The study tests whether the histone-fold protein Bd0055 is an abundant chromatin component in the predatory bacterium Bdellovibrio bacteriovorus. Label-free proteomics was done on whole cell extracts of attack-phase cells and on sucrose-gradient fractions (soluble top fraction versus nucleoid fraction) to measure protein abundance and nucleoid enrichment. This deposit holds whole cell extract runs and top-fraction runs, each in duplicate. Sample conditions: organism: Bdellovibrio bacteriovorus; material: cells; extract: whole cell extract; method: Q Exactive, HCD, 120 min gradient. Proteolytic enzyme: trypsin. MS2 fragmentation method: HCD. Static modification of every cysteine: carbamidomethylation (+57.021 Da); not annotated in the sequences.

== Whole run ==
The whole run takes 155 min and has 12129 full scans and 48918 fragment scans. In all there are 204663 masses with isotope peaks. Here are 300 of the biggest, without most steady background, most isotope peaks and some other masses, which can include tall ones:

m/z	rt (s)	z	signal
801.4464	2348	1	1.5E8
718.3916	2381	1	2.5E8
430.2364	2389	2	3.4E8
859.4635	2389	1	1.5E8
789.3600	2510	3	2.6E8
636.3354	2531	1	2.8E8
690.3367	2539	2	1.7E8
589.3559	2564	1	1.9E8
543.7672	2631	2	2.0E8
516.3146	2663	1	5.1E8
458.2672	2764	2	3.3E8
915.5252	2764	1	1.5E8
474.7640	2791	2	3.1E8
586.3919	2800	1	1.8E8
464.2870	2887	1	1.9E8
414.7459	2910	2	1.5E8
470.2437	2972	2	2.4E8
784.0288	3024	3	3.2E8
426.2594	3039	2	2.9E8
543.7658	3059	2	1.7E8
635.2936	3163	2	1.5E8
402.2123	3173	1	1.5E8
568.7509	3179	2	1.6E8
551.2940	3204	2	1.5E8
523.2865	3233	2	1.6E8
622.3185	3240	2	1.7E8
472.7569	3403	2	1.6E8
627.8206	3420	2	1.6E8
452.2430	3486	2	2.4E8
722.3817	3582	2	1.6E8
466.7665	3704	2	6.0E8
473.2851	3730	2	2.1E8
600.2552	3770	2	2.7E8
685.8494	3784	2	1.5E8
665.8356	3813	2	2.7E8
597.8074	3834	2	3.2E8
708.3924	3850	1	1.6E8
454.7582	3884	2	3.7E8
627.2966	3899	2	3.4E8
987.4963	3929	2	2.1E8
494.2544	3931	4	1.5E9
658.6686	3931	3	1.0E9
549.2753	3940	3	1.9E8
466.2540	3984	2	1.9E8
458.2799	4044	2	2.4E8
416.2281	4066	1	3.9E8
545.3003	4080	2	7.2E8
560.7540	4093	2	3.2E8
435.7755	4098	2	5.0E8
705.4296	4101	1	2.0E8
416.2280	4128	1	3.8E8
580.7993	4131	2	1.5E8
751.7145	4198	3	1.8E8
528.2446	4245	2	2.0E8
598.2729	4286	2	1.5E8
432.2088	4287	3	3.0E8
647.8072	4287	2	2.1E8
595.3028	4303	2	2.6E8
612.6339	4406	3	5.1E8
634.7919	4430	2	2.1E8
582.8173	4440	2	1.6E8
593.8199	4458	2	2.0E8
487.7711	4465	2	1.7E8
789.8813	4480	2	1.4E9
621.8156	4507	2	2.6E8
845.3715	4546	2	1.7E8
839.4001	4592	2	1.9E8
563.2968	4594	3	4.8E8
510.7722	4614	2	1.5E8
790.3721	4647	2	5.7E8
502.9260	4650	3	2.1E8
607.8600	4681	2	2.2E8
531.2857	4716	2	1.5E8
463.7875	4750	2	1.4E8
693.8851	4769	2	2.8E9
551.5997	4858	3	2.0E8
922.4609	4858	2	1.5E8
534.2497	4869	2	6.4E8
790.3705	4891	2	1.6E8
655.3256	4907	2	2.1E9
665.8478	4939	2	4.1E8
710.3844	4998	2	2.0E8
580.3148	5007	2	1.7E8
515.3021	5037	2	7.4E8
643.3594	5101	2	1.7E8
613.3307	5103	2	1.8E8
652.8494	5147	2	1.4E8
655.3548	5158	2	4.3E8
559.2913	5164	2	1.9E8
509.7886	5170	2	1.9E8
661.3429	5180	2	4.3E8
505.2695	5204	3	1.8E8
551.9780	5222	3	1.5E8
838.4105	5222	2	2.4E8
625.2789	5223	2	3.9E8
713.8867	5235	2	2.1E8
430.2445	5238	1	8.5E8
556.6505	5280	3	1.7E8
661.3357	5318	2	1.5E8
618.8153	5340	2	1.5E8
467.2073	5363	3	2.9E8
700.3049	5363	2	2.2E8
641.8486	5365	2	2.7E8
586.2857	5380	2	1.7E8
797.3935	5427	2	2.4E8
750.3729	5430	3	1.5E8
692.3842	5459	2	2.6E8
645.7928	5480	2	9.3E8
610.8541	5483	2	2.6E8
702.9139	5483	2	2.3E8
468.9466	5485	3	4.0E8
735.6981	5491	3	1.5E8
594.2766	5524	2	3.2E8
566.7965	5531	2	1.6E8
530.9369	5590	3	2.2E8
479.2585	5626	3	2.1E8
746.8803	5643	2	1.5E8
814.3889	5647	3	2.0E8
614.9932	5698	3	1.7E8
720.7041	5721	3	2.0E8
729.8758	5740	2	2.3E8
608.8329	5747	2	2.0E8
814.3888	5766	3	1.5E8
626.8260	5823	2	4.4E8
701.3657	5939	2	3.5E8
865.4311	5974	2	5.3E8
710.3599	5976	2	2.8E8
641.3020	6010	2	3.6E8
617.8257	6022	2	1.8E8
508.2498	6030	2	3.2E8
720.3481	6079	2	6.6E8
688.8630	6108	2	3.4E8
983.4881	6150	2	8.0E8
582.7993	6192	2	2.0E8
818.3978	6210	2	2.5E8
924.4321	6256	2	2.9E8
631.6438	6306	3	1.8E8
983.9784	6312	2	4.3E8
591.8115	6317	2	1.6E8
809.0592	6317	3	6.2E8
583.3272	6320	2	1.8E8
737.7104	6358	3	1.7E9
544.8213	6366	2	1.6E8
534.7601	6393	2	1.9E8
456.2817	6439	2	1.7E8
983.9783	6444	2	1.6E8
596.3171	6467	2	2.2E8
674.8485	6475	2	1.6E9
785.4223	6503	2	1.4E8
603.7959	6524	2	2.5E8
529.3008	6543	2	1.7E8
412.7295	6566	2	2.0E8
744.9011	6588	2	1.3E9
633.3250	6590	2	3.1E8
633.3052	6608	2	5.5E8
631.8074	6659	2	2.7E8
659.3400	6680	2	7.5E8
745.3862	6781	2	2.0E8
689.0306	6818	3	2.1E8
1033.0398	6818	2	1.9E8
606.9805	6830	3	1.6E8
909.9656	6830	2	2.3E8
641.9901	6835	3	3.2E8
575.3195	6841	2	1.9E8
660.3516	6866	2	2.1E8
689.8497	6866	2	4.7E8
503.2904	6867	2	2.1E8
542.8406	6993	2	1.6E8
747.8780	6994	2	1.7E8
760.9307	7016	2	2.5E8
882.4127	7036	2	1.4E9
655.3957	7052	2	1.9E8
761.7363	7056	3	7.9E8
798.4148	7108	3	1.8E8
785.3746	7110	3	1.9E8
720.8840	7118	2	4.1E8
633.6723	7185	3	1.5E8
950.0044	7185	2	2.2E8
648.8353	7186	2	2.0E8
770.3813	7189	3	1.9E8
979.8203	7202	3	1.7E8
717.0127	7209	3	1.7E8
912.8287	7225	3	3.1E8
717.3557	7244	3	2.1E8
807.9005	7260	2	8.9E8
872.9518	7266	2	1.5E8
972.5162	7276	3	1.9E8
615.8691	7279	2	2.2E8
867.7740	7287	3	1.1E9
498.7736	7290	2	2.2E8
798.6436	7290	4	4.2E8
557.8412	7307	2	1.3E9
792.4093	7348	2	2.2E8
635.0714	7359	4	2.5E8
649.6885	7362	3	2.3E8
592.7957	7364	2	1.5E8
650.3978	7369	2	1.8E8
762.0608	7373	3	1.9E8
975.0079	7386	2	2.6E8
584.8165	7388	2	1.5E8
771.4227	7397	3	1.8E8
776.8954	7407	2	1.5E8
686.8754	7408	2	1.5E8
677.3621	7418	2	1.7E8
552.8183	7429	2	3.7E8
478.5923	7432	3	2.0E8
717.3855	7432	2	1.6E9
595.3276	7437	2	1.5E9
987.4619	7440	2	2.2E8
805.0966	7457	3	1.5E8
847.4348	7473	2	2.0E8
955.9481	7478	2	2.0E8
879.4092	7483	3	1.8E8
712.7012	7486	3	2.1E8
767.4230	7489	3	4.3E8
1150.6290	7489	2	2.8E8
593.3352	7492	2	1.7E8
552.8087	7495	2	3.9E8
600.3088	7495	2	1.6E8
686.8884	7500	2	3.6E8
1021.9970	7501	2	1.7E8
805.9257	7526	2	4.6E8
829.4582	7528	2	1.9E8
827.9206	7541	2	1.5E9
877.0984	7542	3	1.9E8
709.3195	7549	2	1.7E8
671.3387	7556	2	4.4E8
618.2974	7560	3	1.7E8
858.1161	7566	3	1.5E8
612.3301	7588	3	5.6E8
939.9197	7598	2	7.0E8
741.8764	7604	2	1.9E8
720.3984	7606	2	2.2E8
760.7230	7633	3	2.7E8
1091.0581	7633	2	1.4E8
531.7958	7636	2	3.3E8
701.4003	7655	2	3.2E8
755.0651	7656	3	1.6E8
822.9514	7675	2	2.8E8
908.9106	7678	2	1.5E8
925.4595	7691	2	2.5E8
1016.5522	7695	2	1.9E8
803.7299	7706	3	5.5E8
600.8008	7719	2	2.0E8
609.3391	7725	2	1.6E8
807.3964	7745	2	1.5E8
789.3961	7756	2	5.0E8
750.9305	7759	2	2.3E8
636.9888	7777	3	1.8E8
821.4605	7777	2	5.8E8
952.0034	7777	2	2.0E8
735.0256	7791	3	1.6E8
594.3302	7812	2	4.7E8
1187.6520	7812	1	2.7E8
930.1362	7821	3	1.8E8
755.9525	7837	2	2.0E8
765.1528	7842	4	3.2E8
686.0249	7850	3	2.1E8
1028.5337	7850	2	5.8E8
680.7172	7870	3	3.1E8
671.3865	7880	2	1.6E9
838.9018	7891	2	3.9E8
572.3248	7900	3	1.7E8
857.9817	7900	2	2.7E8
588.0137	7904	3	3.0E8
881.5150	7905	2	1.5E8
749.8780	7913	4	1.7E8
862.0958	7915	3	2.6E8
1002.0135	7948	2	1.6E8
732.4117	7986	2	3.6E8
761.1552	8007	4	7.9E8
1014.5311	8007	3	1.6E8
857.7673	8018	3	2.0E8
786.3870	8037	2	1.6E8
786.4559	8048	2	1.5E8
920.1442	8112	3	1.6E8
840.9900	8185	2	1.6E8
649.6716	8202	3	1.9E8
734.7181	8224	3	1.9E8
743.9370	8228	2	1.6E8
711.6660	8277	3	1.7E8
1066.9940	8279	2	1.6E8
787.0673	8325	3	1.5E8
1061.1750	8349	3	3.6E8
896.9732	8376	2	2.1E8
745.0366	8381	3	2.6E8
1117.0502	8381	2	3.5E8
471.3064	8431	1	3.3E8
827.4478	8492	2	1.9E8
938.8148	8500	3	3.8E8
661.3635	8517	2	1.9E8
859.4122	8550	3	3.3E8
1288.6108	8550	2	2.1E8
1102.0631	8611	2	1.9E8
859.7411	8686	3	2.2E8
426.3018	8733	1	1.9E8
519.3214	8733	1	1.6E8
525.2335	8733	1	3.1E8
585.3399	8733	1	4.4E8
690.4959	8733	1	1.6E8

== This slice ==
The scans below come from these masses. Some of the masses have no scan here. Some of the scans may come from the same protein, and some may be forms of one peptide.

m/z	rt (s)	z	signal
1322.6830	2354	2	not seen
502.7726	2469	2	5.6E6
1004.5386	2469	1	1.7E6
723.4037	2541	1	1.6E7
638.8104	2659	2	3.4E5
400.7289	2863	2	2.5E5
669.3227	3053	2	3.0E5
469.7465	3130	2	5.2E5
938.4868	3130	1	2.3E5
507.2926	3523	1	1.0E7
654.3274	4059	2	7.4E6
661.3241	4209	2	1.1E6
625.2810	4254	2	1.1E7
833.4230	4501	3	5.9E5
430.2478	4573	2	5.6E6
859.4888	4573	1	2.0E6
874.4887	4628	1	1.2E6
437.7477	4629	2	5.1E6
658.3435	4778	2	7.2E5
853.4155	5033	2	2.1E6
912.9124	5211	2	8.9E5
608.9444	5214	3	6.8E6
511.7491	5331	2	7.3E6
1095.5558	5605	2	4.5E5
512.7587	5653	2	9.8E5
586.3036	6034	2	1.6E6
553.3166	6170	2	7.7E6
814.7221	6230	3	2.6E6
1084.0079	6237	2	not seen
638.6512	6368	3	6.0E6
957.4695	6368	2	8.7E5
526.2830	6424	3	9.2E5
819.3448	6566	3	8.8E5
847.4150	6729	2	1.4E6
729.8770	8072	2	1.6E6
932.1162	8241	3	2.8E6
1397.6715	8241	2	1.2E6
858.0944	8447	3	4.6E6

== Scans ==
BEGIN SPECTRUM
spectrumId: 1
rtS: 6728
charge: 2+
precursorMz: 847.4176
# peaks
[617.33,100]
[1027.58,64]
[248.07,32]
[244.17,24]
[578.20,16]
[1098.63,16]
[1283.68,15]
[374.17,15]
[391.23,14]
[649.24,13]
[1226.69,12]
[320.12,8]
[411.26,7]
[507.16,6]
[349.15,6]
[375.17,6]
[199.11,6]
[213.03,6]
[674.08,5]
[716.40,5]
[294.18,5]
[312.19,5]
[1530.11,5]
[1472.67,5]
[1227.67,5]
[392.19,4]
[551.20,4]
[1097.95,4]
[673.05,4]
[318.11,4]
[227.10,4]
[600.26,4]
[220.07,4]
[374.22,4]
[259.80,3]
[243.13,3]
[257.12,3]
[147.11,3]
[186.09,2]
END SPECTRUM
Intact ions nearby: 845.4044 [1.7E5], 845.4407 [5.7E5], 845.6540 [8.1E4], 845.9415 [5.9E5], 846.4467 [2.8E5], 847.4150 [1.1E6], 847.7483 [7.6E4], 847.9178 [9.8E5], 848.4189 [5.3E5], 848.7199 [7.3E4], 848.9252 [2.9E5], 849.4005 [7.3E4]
Sequence: SCYGGAAPTLVPEFPK (prob. 99%)
Peak labels: y5 617.33; y9 1027.58; b2 248.07; y2 244.17; b6-H2O 578.20; y10 1098.63; y13 1283.68; PEF internal 374.17; y3 391.23; b7-H2O 649.24; y12 1226.69; PTLV internal 411.26; b5-H2O 507.16; YGGA internal 349.15; PT internal 199.11; y6 716.40; PTL-H2O internal 294.18; PTL internal 312.19; PE internal 227.10; a2 220.07; GGAA internal 257.12; y1 147.11; GGA internal 186.09

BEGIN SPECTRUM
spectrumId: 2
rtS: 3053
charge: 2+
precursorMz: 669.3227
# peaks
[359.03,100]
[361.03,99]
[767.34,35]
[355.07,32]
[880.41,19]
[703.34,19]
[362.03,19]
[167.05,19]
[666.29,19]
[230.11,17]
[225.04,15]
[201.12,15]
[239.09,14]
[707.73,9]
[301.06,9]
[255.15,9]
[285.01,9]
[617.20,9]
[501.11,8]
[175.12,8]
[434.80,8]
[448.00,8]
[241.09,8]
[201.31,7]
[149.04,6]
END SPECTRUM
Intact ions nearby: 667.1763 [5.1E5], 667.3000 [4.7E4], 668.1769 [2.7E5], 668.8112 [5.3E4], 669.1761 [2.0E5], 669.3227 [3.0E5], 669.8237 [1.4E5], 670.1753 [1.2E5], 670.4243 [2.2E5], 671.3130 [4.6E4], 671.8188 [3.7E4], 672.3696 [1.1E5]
Sequence: EVTQLTSEM(+15.99)QR (prob. 90%)
Peak labels: y6 767.34; y7 880.41; y6-CH4SO 703.34; y5 666.29; a2 201.12; y1 175.12

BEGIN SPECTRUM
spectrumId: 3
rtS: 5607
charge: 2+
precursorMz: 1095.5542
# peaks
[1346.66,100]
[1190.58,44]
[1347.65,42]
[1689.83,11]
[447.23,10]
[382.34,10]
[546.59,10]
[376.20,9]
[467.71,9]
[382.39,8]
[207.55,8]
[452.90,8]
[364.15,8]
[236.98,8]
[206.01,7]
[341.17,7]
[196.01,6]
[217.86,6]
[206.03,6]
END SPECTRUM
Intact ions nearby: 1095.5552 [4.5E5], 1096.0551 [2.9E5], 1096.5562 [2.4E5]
Sequence: LTSTVDNLGVTQENLSAANSR (prob. 60%)
Peak labels: y13 1346.66; y11 1190.58; y4 447.23; y3 376.20

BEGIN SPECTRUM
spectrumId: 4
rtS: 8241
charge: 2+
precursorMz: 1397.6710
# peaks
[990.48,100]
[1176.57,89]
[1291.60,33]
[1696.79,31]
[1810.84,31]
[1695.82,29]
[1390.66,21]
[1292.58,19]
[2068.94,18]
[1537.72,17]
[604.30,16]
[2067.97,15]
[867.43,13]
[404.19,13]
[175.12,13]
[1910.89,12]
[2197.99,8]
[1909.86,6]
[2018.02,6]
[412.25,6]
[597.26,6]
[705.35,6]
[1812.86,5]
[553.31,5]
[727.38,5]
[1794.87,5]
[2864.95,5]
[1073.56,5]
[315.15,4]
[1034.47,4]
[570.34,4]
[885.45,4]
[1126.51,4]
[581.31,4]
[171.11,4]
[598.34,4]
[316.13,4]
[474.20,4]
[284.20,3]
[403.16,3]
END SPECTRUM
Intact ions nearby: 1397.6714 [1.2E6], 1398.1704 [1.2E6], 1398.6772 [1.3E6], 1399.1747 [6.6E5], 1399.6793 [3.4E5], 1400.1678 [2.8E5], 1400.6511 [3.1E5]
Sequence: LGLQWESAVDGTFVDWPTSTSLGGDR (prob. 99%)
Peak labels: y10 990.48; y11 1176.57; y12 1291.60; y17 1810.84; y16 1695.82; y13 1390.66; y14 1537.72; y6 604.30; y20 2067.97; b8-H2O 867.43; y4 404.19; y1 175.12; y18 1909.86; b4 412.25; y7 705.35; b6 727.38; QW internal 315.15; y20 2+ 1034.47; a5 570.34; b8 885.45; b5-NH3 581.31; b2 171.11; b5 598.34; WE internal 316.13; WESA internal 474.20; b3 284.20; WES internal 403.16

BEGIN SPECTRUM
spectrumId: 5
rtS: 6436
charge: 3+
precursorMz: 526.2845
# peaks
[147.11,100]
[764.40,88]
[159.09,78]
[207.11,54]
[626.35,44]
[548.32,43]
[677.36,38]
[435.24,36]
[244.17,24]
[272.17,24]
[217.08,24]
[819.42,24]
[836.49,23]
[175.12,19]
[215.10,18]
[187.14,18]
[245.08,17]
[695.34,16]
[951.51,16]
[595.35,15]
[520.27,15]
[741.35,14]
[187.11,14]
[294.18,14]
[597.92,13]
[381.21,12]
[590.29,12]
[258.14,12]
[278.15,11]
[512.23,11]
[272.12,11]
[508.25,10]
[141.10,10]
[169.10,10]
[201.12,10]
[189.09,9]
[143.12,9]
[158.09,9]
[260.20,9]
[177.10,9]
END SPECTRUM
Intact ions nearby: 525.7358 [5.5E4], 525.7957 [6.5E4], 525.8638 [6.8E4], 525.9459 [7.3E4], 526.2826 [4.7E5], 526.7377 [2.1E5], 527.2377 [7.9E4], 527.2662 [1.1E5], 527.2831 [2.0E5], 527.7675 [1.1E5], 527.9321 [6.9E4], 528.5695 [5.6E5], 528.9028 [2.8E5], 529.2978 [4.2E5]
Sequence: KEPASLWSELYPR isolated at M+1 (prob. 90%)
Peak labels: y6 764.40; immonium W 159.09; b6 626.35; y4 548.32; y5 677.36; y3 435.24; y2 272.17; SE internal 217.08; y1 175.12; precursor-NH3 3+ 520.27; b2 258.14; b3-H2O 2+ 169.10; SL internal 201.12; SE-CO internal 189.09; y1-NH3 158.09

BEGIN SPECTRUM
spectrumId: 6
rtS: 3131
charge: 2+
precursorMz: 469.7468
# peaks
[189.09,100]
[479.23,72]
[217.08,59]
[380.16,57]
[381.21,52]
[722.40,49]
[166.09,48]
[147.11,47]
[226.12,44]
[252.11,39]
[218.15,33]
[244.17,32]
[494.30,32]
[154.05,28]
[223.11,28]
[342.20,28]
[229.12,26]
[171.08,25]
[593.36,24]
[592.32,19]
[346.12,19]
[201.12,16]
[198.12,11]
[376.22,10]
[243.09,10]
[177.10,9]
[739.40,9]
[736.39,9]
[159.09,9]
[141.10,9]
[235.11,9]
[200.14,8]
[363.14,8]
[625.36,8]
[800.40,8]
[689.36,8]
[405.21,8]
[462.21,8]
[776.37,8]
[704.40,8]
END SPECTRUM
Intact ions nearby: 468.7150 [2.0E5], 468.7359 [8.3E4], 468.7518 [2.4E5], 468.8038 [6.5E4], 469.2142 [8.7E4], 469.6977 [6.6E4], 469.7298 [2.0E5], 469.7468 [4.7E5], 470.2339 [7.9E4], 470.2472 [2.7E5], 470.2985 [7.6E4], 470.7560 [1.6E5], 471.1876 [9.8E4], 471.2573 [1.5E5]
Sequence: SEEVIYAK (prob. 99%)
Peak labels: a2 189.09; b2 217.08; y3 381.21; y6 722.40; y1 147.11; y2 218.15; y4 494.30; EV internal 229.12; y5 593.36; b3 346.12; y2-NH3 201.12; YA internal 235.11; y2-H2O 200.14; y6-H2O 704.40

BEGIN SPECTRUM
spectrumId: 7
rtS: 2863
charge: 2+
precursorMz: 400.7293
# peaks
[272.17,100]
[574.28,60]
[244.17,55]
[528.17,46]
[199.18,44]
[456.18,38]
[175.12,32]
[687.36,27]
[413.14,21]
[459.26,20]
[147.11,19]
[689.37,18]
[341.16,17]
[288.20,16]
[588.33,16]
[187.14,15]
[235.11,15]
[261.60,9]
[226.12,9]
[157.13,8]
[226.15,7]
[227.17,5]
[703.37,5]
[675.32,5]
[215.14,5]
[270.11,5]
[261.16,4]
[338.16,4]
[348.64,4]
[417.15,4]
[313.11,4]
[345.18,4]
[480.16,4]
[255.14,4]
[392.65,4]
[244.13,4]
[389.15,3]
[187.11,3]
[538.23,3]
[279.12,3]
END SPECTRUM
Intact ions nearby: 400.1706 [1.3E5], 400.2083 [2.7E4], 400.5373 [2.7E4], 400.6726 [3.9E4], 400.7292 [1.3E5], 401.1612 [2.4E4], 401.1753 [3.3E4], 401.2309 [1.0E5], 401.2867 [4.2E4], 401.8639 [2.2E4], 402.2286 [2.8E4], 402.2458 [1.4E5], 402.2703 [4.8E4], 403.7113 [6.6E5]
Sequence: LLDGSAPK (prob. 99%)
Peak labels: y6 574.28; y2 244.17; a2 199.18; y7 687.36; y5 459.26; y1 147.11; y2-H2O 226.15; b2 227.17

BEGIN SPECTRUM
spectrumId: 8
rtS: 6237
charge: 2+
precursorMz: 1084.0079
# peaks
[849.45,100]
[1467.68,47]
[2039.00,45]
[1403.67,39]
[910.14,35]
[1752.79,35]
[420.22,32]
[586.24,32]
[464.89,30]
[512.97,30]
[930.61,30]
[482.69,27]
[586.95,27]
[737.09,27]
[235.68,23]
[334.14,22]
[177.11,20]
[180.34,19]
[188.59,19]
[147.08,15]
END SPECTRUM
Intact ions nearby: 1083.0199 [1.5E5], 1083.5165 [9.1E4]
Sequence: no confident match

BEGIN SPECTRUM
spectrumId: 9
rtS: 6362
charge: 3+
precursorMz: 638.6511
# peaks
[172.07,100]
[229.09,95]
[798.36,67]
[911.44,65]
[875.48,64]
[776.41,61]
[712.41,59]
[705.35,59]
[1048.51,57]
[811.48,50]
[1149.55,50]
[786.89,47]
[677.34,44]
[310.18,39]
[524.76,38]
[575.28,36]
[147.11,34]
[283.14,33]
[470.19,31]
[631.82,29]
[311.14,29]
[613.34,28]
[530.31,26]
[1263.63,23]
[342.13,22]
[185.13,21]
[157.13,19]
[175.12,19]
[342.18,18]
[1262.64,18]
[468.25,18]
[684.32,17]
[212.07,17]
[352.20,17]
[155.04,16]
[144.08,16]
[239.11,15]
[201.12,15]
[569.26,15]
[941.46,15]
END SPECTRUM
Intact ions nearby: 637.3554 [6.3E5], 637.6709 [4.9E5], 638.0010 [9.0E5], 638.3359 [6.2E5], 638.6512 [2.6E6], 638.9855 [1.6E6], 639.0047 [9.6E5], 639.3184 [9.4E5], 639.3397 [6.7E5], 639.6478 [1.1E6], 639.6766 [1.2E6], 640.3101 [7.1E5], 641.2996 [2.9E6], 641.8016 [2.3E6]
Sequence: NGGLYFLTHINSESAYK (prob. 99%)
Peak labels: b2 172.07; b3 229.09; y7 798.36; y8 911.44; y12 2+ 705.35; y9 1048.51; y10 1149.55; y13 2+ 786.89; y2 310.18; y9 2+ 524.76; y10 2+ 575.28; y1 147.11; YF-CO internal 283.14; y11 2+ 631.82; YF internal 311.14; b4 342.18; y11 1262.64; y4 468.25; y6 684.32; b3-NH3 212.07; LTH internal 352.20; b2-NH3 155.04; a2 144.08; TH internal 239.11
Probably mixed in: IASLSPEDQVVVM(+15.99)QNLR/3 at m/z 639.00, with y1 175.12; b2 185.13; y5 677.34; y6 776.41; y7 875.48; b9 941.46

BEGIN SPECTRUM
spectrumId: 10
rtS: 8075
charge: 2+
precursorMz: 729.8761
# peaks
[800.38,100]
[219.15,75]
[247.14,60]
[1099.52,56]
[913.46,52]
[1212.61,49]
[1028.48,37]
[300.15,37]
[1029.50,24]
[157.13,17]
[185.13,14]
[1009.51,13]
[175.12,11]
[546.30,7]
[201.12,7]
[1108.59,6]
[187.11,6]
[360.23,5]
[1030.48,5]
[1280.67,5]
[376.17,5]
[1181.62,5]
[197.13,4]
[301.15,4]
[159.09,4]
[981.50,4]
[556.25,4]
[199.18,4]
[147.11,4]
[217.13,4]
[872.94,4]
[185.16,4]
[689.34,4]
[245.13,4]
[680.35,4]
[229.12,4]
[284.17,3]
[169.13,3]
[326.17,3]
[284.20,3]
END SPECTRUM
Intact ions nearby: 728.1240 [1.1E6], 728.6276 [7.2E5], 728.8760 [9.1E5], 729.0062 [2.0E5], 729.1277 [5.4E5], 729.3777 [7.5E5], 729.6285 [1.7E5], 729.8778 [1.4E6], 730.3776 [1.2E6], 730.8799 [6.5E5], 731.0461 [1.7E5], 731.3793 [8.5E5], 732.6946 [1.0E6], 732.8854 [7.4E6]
Sequence: FVIADLPFMSYR (prob. 99%)
Peak labels: y6 800.38; a2 219.15; b2 247.14; y9 1099.52; y7 913.46; y10 1212.61; y8 1028.48; IAD internal 300.15; IA-CO internal 157.13; IA internal 185.13; y1 175.12; b5 546.30; DL-CO internal 201.12; b3 360.23; y4 556.25; PF-CO internal 217.13; PF internal 245.13; DL internal 229.12; DLP internal 326.17

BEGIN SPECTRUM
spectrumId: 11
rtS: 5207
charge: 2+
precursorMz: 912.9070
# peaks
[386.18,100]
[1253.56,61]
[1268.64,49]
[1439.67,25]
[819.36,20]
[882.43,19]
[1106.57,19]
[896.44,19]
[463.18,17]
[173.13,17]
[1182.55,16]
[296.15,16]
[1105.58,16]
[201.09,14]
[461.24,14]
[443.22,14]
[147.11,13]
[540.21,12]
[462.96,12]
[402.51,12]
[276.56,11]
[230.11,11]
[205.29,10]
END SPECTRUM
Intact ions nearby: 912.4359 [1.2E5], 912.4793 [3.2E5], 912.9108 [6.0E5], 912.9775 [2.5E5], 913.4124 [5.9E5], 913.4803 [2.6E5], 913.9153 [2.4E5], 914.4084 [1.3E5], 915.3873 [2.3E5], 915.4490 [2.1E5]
Sequence: TFHWAGSYEGDLNEAK (prob. 90%)
Peak labels: b3 386.18; y12 1253.56; y13 1439.67; y11 1182.55; EA internal 201.09; y4 461.24; y4-H2O 443.22; y1 147.11

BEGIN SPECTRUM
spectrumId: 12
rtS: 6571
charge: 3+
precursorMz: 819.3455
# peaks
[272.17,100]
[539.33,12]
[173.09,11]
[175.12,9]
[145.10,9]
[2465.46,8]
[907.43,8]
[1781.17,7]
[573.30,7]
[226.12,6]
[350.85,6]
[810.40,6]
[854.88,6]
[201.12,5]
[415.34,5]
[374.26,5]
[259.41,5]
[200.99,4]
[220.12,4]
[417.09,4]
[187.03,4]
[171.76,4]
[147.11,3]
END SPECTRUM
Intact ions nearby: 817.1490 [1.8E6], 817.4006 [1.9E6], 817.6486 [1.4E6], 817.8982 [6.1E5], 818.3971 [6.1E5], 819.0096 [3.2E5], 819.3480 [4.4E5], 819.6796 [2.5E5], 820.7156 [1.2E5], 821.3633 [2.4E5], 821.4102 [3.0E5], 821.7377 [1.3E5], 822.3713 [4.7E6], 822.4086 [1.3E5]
Sequence: unknown

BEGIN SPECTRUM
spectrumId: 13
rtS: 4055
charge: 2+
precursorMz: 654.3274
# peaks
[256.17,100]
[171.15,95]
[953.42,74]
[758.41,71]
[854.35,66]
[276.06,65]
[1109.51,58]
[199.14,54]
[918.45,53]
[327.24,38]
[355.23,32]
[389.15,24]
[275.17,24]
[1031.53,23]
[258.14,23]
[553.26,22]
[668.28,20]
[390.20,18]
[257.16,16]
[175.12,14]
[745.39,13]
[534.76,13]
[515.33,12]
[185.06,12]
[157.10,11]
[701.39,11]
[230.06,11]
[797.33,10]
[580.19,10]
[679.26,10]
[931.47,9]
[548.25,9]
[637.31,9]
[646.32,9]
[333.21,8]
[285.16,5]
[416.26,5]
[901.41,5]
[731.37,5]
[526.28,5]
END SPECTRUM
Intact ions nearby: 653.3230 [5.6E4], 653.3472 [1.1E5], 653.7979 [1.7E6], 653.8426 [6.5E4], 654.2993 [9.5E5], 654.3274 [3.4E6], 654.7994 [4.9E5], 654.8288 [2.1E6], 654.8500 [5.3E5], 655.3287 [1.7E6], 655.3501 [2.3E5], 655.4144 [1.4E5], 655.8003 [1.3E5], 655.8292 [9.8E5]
Sequence: VVGVVGEDYDQK (prob. 99%)
Peak labels: b3 256.17; a2 171.15; y8 953.42; y7 854.35; y10 1109.51; b2 199.14; b9 918.45; a4 327.24; b4 355.23; y2 275.17; y2-NH3 258.14; y4 553.26; y5 668.28; y3 390.20; VG internal 157.10; y6 797.33

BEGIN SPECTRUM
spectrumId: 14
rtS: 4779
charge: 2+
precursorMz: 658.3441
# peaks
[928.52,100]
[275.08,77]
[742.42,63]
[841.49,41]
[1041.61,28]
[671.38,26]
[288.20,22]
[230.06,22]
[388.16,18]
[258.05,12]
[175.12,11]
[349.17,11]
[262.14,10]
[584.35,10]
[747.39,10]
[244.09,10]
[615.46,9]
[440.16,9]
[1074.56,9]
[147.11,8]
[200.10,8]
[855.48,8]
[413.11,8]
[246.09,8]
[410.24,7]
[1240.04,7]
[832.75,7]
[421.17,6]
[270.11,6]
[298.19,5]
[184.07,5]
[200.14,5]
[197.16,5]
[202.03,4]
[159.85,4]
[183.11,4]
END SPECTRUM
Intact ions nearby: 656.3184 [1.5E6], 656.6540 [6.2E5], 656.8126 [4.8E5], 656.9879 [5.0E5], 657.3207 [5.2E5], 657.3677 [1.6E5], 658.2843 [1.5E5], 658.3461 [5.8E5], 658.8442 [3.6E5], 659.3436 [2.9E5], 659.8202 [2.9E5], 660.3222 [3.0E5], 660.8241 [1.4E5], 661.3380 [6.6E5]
Sequence: CNISVASPLAQR (prob. 99%)
Peak labels: y9 928.52; b2 275.08; y7 742.42; y8 841.49; y10 1041.61; y6 671.38; b3 388.16; b2-NH3 258.05; y1 175.12; y5 584.35; AQ internal 200.10; PLAQ internal 410.24

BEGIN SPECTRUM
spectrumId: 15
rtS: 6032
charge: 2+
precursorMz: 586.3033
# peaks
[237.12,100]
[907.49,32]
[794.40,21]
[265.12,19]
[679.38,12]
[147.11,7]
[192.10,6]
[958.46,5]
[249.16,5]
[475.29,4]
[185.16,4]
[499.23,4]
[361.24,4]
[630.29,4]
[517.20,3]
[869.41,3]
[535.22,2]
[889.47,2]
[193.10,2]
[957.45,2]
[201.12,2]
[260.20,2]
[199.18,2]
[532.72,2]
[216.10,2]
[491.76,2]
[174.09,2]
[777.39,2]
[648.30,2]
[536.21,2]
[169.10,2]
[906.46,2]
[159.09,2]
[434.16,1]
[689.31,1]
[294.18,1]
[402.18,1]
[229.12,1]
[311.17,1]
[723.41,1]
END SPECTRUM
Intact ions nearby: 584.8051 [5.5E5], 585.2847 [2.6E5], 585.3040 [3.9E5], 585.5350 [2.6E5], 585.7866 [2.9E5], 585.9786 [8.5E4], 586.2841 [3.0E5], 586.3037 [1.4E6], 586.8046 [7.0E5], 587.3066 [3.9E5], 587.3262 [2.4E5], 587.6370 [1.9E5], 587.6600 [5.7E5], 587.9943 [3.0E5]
Sequence: TYLDGFNTIK (prob. 99%)
Peak labels: a2 237.12; y8 907.49; y7 794.40; b2 265.12; y6 679.38; y1 147.11; y4 475.29; y3 361.24; y8-H2O 889.47; LD-CO internal 201.12; y2 260.20; NT internal 216.10; DGFN internal 434.16; LD internal 229.12

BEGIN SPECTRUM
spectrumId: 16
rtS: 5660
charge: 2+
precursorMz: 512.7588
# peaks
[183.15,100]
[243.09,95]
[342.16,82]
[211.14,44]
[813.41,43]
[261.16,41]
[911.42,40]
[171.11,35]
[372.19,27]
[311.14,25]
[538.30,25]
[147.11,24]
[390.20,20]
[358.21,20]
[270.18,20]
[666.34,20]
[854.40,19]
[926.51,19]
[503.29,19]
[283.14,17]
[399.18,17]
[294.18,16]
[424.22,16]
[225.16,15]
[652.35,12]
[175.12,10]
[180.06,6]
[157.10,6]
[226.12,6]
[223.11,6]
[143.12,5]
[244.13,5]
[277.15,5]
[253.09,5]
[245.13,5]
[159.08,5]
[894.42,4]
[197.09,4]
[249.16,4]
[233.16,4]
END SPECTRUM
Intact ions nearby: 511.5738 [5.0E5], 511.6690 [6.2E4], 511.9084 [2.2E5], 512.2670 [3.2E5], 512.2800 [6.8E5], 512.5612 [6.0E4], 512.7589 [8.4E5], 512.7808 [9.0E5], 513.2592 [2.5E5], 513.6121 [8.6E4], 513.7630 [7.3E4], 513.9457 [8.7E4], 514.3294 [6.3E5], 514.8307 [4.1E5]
Sequence: LGSDNPFFK (prob. 99%)
Peak labels: y8 911.42; b2 171.11; y4 538.30; y1 147.11; y7 854.40; y2 294.18; y3-NH3 424.22; y5 652.35; a2 143.12; y2-NH3 277.15

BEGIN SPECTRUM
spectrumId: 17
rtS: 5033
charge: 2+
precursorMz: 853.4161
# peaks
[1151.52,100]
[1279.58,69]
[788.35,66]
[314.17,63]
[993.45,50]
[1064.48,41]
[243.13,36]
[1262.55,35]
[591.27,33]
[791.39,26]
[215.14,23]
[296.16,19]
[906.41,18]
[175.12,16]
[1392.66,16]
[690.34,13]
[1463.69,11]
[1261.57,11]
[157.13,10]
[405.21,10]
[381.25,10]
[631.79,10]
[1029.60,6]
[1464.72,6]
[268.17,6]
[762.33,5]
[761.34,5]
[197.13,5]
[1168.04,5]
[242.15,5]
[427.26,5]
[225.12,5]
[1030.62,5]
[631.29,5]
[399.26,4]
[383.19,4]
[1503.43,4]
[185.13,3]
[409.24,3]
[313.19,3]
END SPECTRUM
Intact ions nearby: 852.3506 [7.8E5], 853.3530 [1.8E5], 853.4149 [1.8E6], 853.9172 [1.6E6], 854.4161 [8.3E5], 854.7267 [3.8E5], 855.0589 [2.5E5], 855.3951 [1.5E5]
Sequence: ELAIQSASDTVGETER (prob. 99%)
Peak labels: y11 1151.52; y12 1279.58; b3 314.17; y9 993.45; y10 1064.48; b2 243.13; y12-NH3 1262.55; y5 591.27; y7 791.39; a2 215.14; b3-H2O 296.16; y8 906.41; y1 175.12; y13 1392.66; y6 690.34; y14 1463.69; y12-H2O 1261.57; LA-CO internal 157.13; y3 405.21; IQ internal 242.15; b4 427.26; b2-H2O 225.12; y12-H2O 2+ 631.29; a4 399.26; LA internal 185.13; b4-H2O 409.24; AIQ internal 313.19

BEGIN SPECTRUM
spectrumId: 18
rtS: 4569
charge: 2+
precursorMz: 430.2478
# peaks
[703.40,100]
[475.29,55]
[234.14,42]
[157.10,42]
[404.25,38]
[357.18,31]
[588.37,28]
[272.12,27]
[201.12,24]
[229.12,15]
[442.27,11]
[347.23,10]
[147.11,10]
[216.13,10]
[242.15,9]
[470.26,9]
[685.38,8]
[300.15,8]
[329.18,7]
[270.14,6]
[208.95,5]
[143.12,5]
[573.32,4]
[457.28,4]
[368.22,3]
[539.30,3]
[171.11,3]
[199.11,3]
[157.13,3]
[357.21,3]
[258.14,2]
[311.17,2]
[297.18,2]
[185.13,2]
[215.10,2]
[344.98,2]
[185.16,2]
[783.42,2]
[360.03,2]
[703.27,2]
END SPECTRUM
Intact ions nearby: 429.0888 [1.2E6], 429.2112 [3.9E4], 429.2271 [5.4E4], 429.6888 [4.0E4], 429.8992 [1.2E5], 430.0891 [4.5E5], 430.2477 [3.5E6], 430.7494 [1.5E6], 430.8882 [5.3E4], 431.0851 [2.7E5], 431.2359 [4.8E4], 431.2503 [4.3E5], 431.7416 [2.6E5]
Sequence: GVDLAGLSK (prob. 99%)
Peak labels: y7 703.40; y5 475.29; y2 234.14; b2 157.10; y4 404.25; DLAG internal 357.18; y6 588.37; b3 272.12; LS internal 201.12; DL internal 229.12; y3 347.23; y1 147.11; y2-H2O 216.13; LAG internal 242.15; y7-H2O 685.38; DLA internal 300.15; AGLS internal 329.18; GL-CO internal 143.12; y5-H2O 457.28; GL internal 171.11; LA-CO internal 157.13; GLS internal 258.14; LA internal 185.13; VD internal 215.10

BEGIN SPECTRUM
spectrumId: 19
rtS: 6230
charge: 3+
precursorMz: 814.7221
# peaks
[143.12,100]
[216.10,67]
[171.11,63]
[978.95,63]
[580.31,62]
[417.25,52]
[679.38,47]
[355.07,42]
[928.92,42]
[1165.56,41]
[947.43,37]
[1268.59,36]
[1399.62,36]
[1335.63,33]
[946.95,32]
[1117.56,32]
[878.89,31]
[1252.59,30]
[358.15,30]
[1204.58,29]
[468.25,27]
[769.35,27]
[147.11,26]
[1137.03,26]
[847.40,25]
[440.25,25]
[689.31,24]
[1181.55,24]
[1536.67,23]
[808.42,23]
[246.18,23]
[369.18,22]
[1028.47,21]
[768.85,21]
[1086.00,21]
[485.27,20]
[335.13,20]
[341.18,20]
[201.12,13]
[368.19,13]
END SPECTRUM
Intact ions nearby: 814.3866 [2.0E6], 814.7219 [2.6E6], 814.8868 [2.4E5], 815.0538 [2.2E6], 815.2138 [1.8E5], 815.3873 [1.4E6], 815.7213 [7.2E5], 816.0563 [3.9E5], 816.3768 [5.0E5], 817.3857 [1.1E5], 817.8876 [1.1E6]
Sequence: no peptide assigned

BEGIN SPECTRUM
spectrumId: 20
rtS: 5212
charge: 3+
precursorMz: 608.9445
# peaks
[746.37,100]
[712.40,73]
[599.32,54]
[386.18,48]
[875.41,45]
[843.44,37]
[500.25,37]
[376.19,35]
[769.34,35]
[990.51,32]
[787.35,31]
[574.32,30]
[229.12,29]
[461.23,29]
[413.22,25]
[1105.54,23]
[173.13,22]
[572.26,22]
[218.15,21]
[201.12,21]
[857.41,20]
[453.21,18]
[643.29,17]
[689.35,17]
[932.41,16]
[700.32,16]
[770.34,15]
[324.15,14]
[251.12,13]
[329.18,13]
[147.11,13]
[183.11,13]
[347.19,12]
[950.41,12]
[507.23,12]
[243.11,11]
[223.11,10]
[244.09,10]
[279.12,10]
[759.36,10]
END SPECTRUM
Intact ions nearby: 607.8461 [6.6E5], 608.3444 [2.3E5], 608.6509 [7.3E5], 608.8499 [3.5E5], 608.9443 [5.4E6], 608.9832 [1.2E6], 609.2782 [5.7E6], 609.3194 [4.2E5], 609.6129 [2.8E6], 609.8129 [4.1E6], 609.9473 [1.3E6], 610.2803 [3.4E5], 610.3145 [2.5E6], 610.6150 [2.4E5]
Same neutral mass as scan 11, in a different charge state and at about the same time. Shared peaks include scan 11's b3, y1 and y4.
Sequence: TFHWAGSYEGDLNEAK (prob. 99%)
Peak labels: y7 746.37; b3 386.18; y8 875.41; b7-H2O 769.34; b7 787.35; y5 574.32; DL internal 229.12; y4 461.23; b4 572.26; y2 218.15; y2-NH3 201.12; y8-H2O 857.41; b5 643.29; y6 689.35; b8-H2O 932.41; b6 700.32; HW internal 324.15; y3-H2O 329.18; y1 147.11; y3 347.19; b8 950.41; NE internal 244.09; a7 759.36

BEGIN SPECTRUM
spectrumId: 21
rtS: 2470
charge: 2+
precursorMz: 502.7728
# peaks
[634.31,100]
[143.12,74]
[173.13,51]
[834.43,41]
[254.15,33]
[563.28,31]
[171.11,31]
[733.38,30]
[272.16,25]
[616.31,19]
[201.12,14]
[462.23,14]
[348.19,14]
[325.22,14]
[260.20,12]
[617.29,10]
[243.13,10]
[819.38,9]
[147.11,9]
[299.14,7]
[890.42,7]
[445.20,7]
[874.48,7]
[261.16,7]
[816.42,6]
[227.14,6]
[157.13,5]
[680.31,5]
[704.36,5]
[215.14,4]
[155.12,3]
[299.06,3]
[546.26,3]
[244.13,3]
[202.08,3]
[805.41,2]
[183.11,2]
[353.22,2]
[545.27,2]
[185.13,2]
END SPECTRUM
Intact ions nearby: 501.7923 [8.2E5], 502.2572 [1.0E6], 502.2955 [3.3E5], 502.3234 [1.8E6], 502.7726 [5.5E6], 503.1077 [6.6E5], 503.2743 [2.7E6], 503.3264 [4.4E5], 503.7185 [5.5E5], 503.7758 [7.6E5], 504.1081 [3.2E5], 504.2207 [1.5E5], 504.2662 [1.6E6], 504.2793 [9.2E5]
Sequence: GITVATNSNK (prob. 99%)
Peak labels: y6 634.31; a2 143.12; TV-CO internal 173.13; y8 834.43; b3-H2O 254.15; y5 563.28; b2 171.11; y7 733.38; b3 272.16; y6-H2O 616.31; TV internal 201.12; y4 462.23; y3 348.19; y6-NH3 617.29; y1 147.11; y4-NH3 445.20; y2 261.16; y8-H2O 816.42; IT internal 215.14; y5-NH3 546.26; y2-NH3 244.13; NS internal 202.08; TV-H2O internal 183.11; b4-H2O 353.22; y5-H2O 545.27

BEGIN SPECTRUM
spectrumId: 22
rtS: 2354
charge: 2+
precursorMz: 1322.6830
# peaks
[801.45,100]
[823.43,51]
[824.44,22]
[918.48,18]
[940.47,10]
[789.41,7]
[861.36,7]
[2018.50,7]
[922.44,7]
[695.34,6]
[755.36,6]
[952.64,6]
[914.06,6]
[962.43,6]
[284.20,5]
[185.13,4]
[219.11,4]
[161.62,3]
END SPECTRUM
Sequence: no reliable match

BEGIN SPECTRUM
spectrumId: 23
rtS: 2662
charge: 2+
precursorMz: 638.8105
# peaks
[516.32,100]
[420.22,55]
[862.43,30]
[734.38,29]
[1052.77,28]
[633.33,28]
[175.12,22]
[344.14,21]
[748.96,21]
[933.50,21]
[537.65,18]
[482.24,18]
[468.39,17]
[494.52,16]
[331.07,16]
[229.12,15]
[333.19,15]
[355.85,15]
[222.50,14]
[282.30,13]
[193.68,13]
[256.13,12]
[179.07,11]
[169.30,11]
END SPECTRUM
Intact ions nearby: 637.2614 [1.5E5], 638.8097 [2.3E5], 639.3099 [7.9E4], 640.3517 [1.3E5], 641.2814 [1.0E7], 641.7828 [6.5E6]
Sequence: LDDAQTNVSGTR (prob. 99%)
Peak labels: y4 420.22; y8 862.43; y7 734.38; y6 633.33; y1 175.12; b3 344.14; b2 229.12; y3 333.19

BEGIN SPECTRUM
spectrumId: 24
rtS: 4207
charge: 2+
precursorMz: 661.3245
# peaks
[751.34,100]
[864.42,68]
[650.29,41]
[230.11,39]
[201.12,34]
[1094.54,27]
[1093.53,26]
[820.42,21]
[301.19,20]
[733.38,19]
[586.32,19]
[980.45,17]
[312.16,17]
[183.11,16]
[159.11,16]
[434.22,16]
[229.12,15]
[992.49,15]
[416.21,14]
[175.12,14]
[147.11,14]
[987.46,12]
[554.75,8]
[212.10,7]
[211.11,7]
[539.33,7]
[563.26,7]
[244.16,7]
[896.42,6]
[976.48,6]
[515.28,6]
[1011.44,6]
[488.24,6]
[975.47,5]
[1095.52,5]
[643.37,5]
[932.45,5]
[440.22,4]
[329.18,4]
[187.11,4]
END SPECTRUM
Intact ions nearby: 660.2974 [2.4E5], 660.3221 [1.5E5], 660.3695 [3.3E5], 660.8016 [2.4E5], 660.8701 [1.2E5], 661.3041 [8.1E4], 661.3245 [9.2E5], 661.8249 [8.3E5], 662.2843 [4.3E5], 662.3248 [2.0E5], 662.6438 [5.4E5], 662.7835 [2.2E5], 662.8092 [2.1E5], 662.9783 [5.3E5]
Compared with scan 2, the neutral mass is about 16.00 Da lighter. Recurring here: that scan's y1. Shifted by that mass: that scan's y5 to 650.29, y6 to 751.34, y7 to 864.42.
Sequence: EVTQLTSEMQR (prob. 99%)
Peak labels: y6 751.34; y7 864.42; y5 650.29; TQ internal 230.11; a2 201.12; y9 isotope 1094.54; y9 1093.53; b3-H2O 312.16; y3 434.22; b2 229.12; y8 992.49; y1 175.12; TQ-H2O internal 212.10; b2-H2O 211.11; y4 563.26; b4-H2O 440.22; VTQ internal 329.18
Probably mixed in: DGGNCSFAVDGPK/2 at m/z 662.28, with y1 147.11; y2 244.16; y3 301.19; y4 416.21; y5 515.28; y6 586.32; y7 733.38; y8 820.42; y9 980.45

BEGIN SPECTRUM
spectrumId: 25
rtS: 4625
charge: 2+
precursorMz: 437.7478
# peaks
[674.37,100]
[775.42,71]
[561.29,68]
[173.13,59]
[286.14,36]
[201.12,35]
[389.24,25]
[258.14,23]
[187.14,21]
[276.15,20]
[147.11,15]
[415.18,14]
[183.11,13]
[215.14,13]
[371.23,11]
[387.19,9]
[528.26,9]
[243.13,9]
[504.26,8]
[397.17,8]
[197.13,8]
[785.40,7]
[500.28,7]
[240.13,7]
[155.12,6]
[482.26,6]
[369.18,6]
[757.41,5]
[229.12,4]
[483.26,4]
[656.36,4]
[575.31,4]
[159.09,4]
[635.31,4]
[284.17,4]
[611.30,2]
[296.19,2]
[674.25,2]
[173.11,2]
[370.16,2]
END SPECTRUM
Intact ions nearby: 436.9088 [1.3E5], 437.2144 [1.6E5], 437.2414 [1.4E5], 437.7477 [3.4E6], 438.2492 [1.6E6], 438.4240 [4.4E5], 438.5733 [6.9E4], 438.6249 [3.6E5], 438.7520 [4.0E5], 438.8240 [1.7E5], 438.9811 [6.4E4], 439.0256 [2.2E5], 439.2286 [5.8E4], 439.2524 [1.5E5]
Sequence: VTLGDLEK (prob. 99%)
Peak labels: y6 674.37; y7 775.42; y5 561.29; a2 173.13; LGD internal 286.14; b2 201.12; y3 389.24; y2-H2O 258.14; TL-CO internal 187.14; y2 276.15; y1 147.11; GDLE internal 415.18; b2-H2O 183.11; TL internal 215.14; b4 371.23; TLGD internal 387.19; LE internal 243.13; y4 504.26; TL-H2O internal 197.13; y7-H2O 757.41; DL internal 229.12; y6-H2O 656.36; b3-H2O 296.19

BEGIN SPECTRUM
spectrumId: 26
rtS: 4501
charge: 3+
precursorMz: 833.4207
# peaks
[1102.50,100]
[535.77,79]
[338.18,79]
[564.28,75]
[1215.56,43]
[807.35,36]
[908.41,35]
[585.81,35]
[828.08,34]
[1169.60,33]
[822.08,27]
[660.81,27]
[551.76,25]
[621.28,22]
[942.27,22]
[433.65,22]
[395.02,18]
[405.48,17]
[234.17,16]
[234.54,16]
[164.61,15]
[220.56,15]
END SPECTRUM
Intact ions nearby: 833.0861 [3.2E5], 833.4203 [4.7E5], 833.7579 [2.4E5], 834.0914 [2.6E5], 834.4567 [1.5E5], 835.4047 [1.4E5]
Sequence: unidentified

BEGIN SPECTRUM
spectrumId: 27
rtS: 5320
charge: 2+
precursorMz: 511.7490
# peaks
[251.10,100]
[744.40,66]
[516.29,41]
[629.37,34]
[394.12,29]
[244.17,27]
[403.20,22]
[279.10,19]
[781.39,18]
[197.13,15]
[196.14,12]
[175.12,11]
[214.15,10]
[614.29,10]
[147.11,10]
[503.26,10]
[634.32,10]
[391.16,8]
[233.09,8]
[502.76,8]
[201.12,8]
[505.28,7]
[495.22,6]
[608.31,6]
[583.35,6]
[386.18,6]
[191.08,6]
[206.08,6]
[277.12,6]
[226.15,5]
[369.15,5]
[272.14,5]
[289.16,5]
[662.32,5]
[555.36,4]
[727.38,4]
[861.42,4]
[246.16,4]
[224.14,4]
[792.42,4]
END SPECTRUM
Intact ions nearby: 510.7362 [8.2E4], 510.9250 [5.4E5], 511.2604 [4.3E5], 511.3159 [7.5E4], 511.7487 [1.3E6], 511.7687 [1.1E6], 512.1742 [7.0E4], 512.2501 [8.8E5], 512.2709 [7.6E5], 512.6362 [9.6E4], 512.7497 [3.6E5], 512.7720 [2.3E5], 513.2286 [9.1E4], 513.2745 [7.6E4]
Sequence: DYDLLNNR (prob. 99%)
Peak labels: a2 251.10; y6 744.40; y4 516.29; y5 629.37; b3 394.12; y3 403.20; b2 279.10; y1 175.12; y3-NH3 386.18; y2-NH3 272.14; y2 289.16; y6-NH3 727.38

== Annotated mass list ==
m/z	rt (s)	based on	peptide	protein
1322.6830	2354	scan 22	not assigned	-
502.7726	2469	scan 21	GITVATNSNK	Lipoprotein (Q6MPV5)
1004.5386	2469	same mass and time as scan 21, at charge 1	GITVATNSNK	Lipoprotein (Q6MPV5)
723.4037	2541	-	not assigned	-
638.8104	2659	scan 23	LDDAQTNVSGTR	hag
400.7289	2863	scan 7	LLDGSAPK	hag
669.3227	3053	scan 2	EVTQLTSEM(+15.99)QR	hag
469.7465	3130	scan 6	SEEVIYAK	Uncharacterized protein (Q6MJD3)
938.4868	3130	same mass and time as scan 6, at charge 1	SEEVIYAK	Uncharacterized protein (Q6MJD3)
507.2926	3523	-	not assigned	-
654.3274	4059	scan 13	VVGVVGEDYDQK	pfkB
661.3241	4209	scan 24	EVTQLTSEMQR	hag
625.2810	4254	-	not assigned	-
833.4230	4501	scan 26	not assigned	-
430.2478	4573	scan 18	GVDLAGLSK	pfkB
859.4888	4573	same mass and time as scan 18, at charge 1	GVDLAGLSK	pfkB
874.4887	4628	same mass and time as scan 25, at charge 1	VTLGDLEK	pfkB
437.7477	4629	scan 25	VTLGDLEK	pfkB
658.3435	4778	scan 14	CNISVASPLAQR	Lipoprotein (Q6MPV5)
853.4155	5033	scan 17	ELAIQSASDTVGETER	hag
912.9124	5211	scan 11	TFHWAGSYEGDLNEAK	pfkB
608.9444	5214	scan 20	TFHWAGSYEGDLNEAK	pfkB
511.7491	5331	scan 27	DYDLLNNR	pfkB
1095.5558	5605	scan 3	LTSTVDNLGVTQENLSAANSR (uncertain)	hag, if the peptide is right
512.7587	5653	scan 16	LGSDNPFFK	Uncharacterized protein (Q6MJD3)
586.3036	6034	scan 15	TYLDGFNTIK	panB
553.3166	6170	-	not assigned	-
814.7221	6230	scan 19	not assigned	-
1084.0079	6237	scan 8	not assigned	-
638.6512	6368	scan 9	NGGLYFLTHINSESAYK	Lipoprotein (Q6MPV5)
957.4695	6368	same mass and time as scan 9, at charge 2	NGGLYFLTHINSESAYK	Lipoprotein (Q6MPV5)
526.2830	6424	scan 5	KEPASLWSELYPR isolated at M+1	Uncharacterized protein (Q6MJD3)
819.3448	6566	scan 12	not assigned	-
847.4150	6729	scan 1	SCYGGAAPTLVPEFPK	Lipoprotein (Q6MPV5)
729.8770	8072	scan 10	FVIADLPFMSYR	panB
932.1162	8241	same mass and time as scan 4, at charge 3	LGLQWESAVDGTFVDWPTSTSLGGDR	Lipoprotein (Q6MPV5)
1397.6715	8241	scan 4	LGLQWESAVDGTFVDWPTSTSLGGDR	Lipoprotein (Q6MPV5)
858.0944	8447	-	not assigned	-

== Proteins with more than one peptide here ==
- Scans 1, 4, 9, 14 and 21: 5 peptides of Lipoprotein (Bd0735, Q6MPV5). These scans cover residues 62-99, 181-213 and 244-253 of its 301 residues.
- Scans 2, 7, 17, 23 and 24: 4 peptides of Flagellin (hag, Q6MI33). These scans cover residues 94-109, 115-125, 137-144 and 194-205 of its 277 residues. Scan 3 may belong here too.
- Scans 5, 6 and 16: 3 peptides of Uncharacterized protein (Bd2846, Q6MJD3). These scans cover residues 29-41, 69-76 and 202-210 of its 222 residues.
- Scans 10 and 15: 2 peptides of 3-methyl-2-oxobutanoate hydroxymethyltransferase (panB, Q6MHI3). These scans cover residues 78-89 and 231-240 of its 263 residues.
- Scans 11, 13, 18, 20, 25 and 27: 5 peptides of Carbohydrate kinase, PfkB family (pfkB, Q6MPV6). These scans cover residues 45-73, 78-93 and 284-291 of its 302 residues.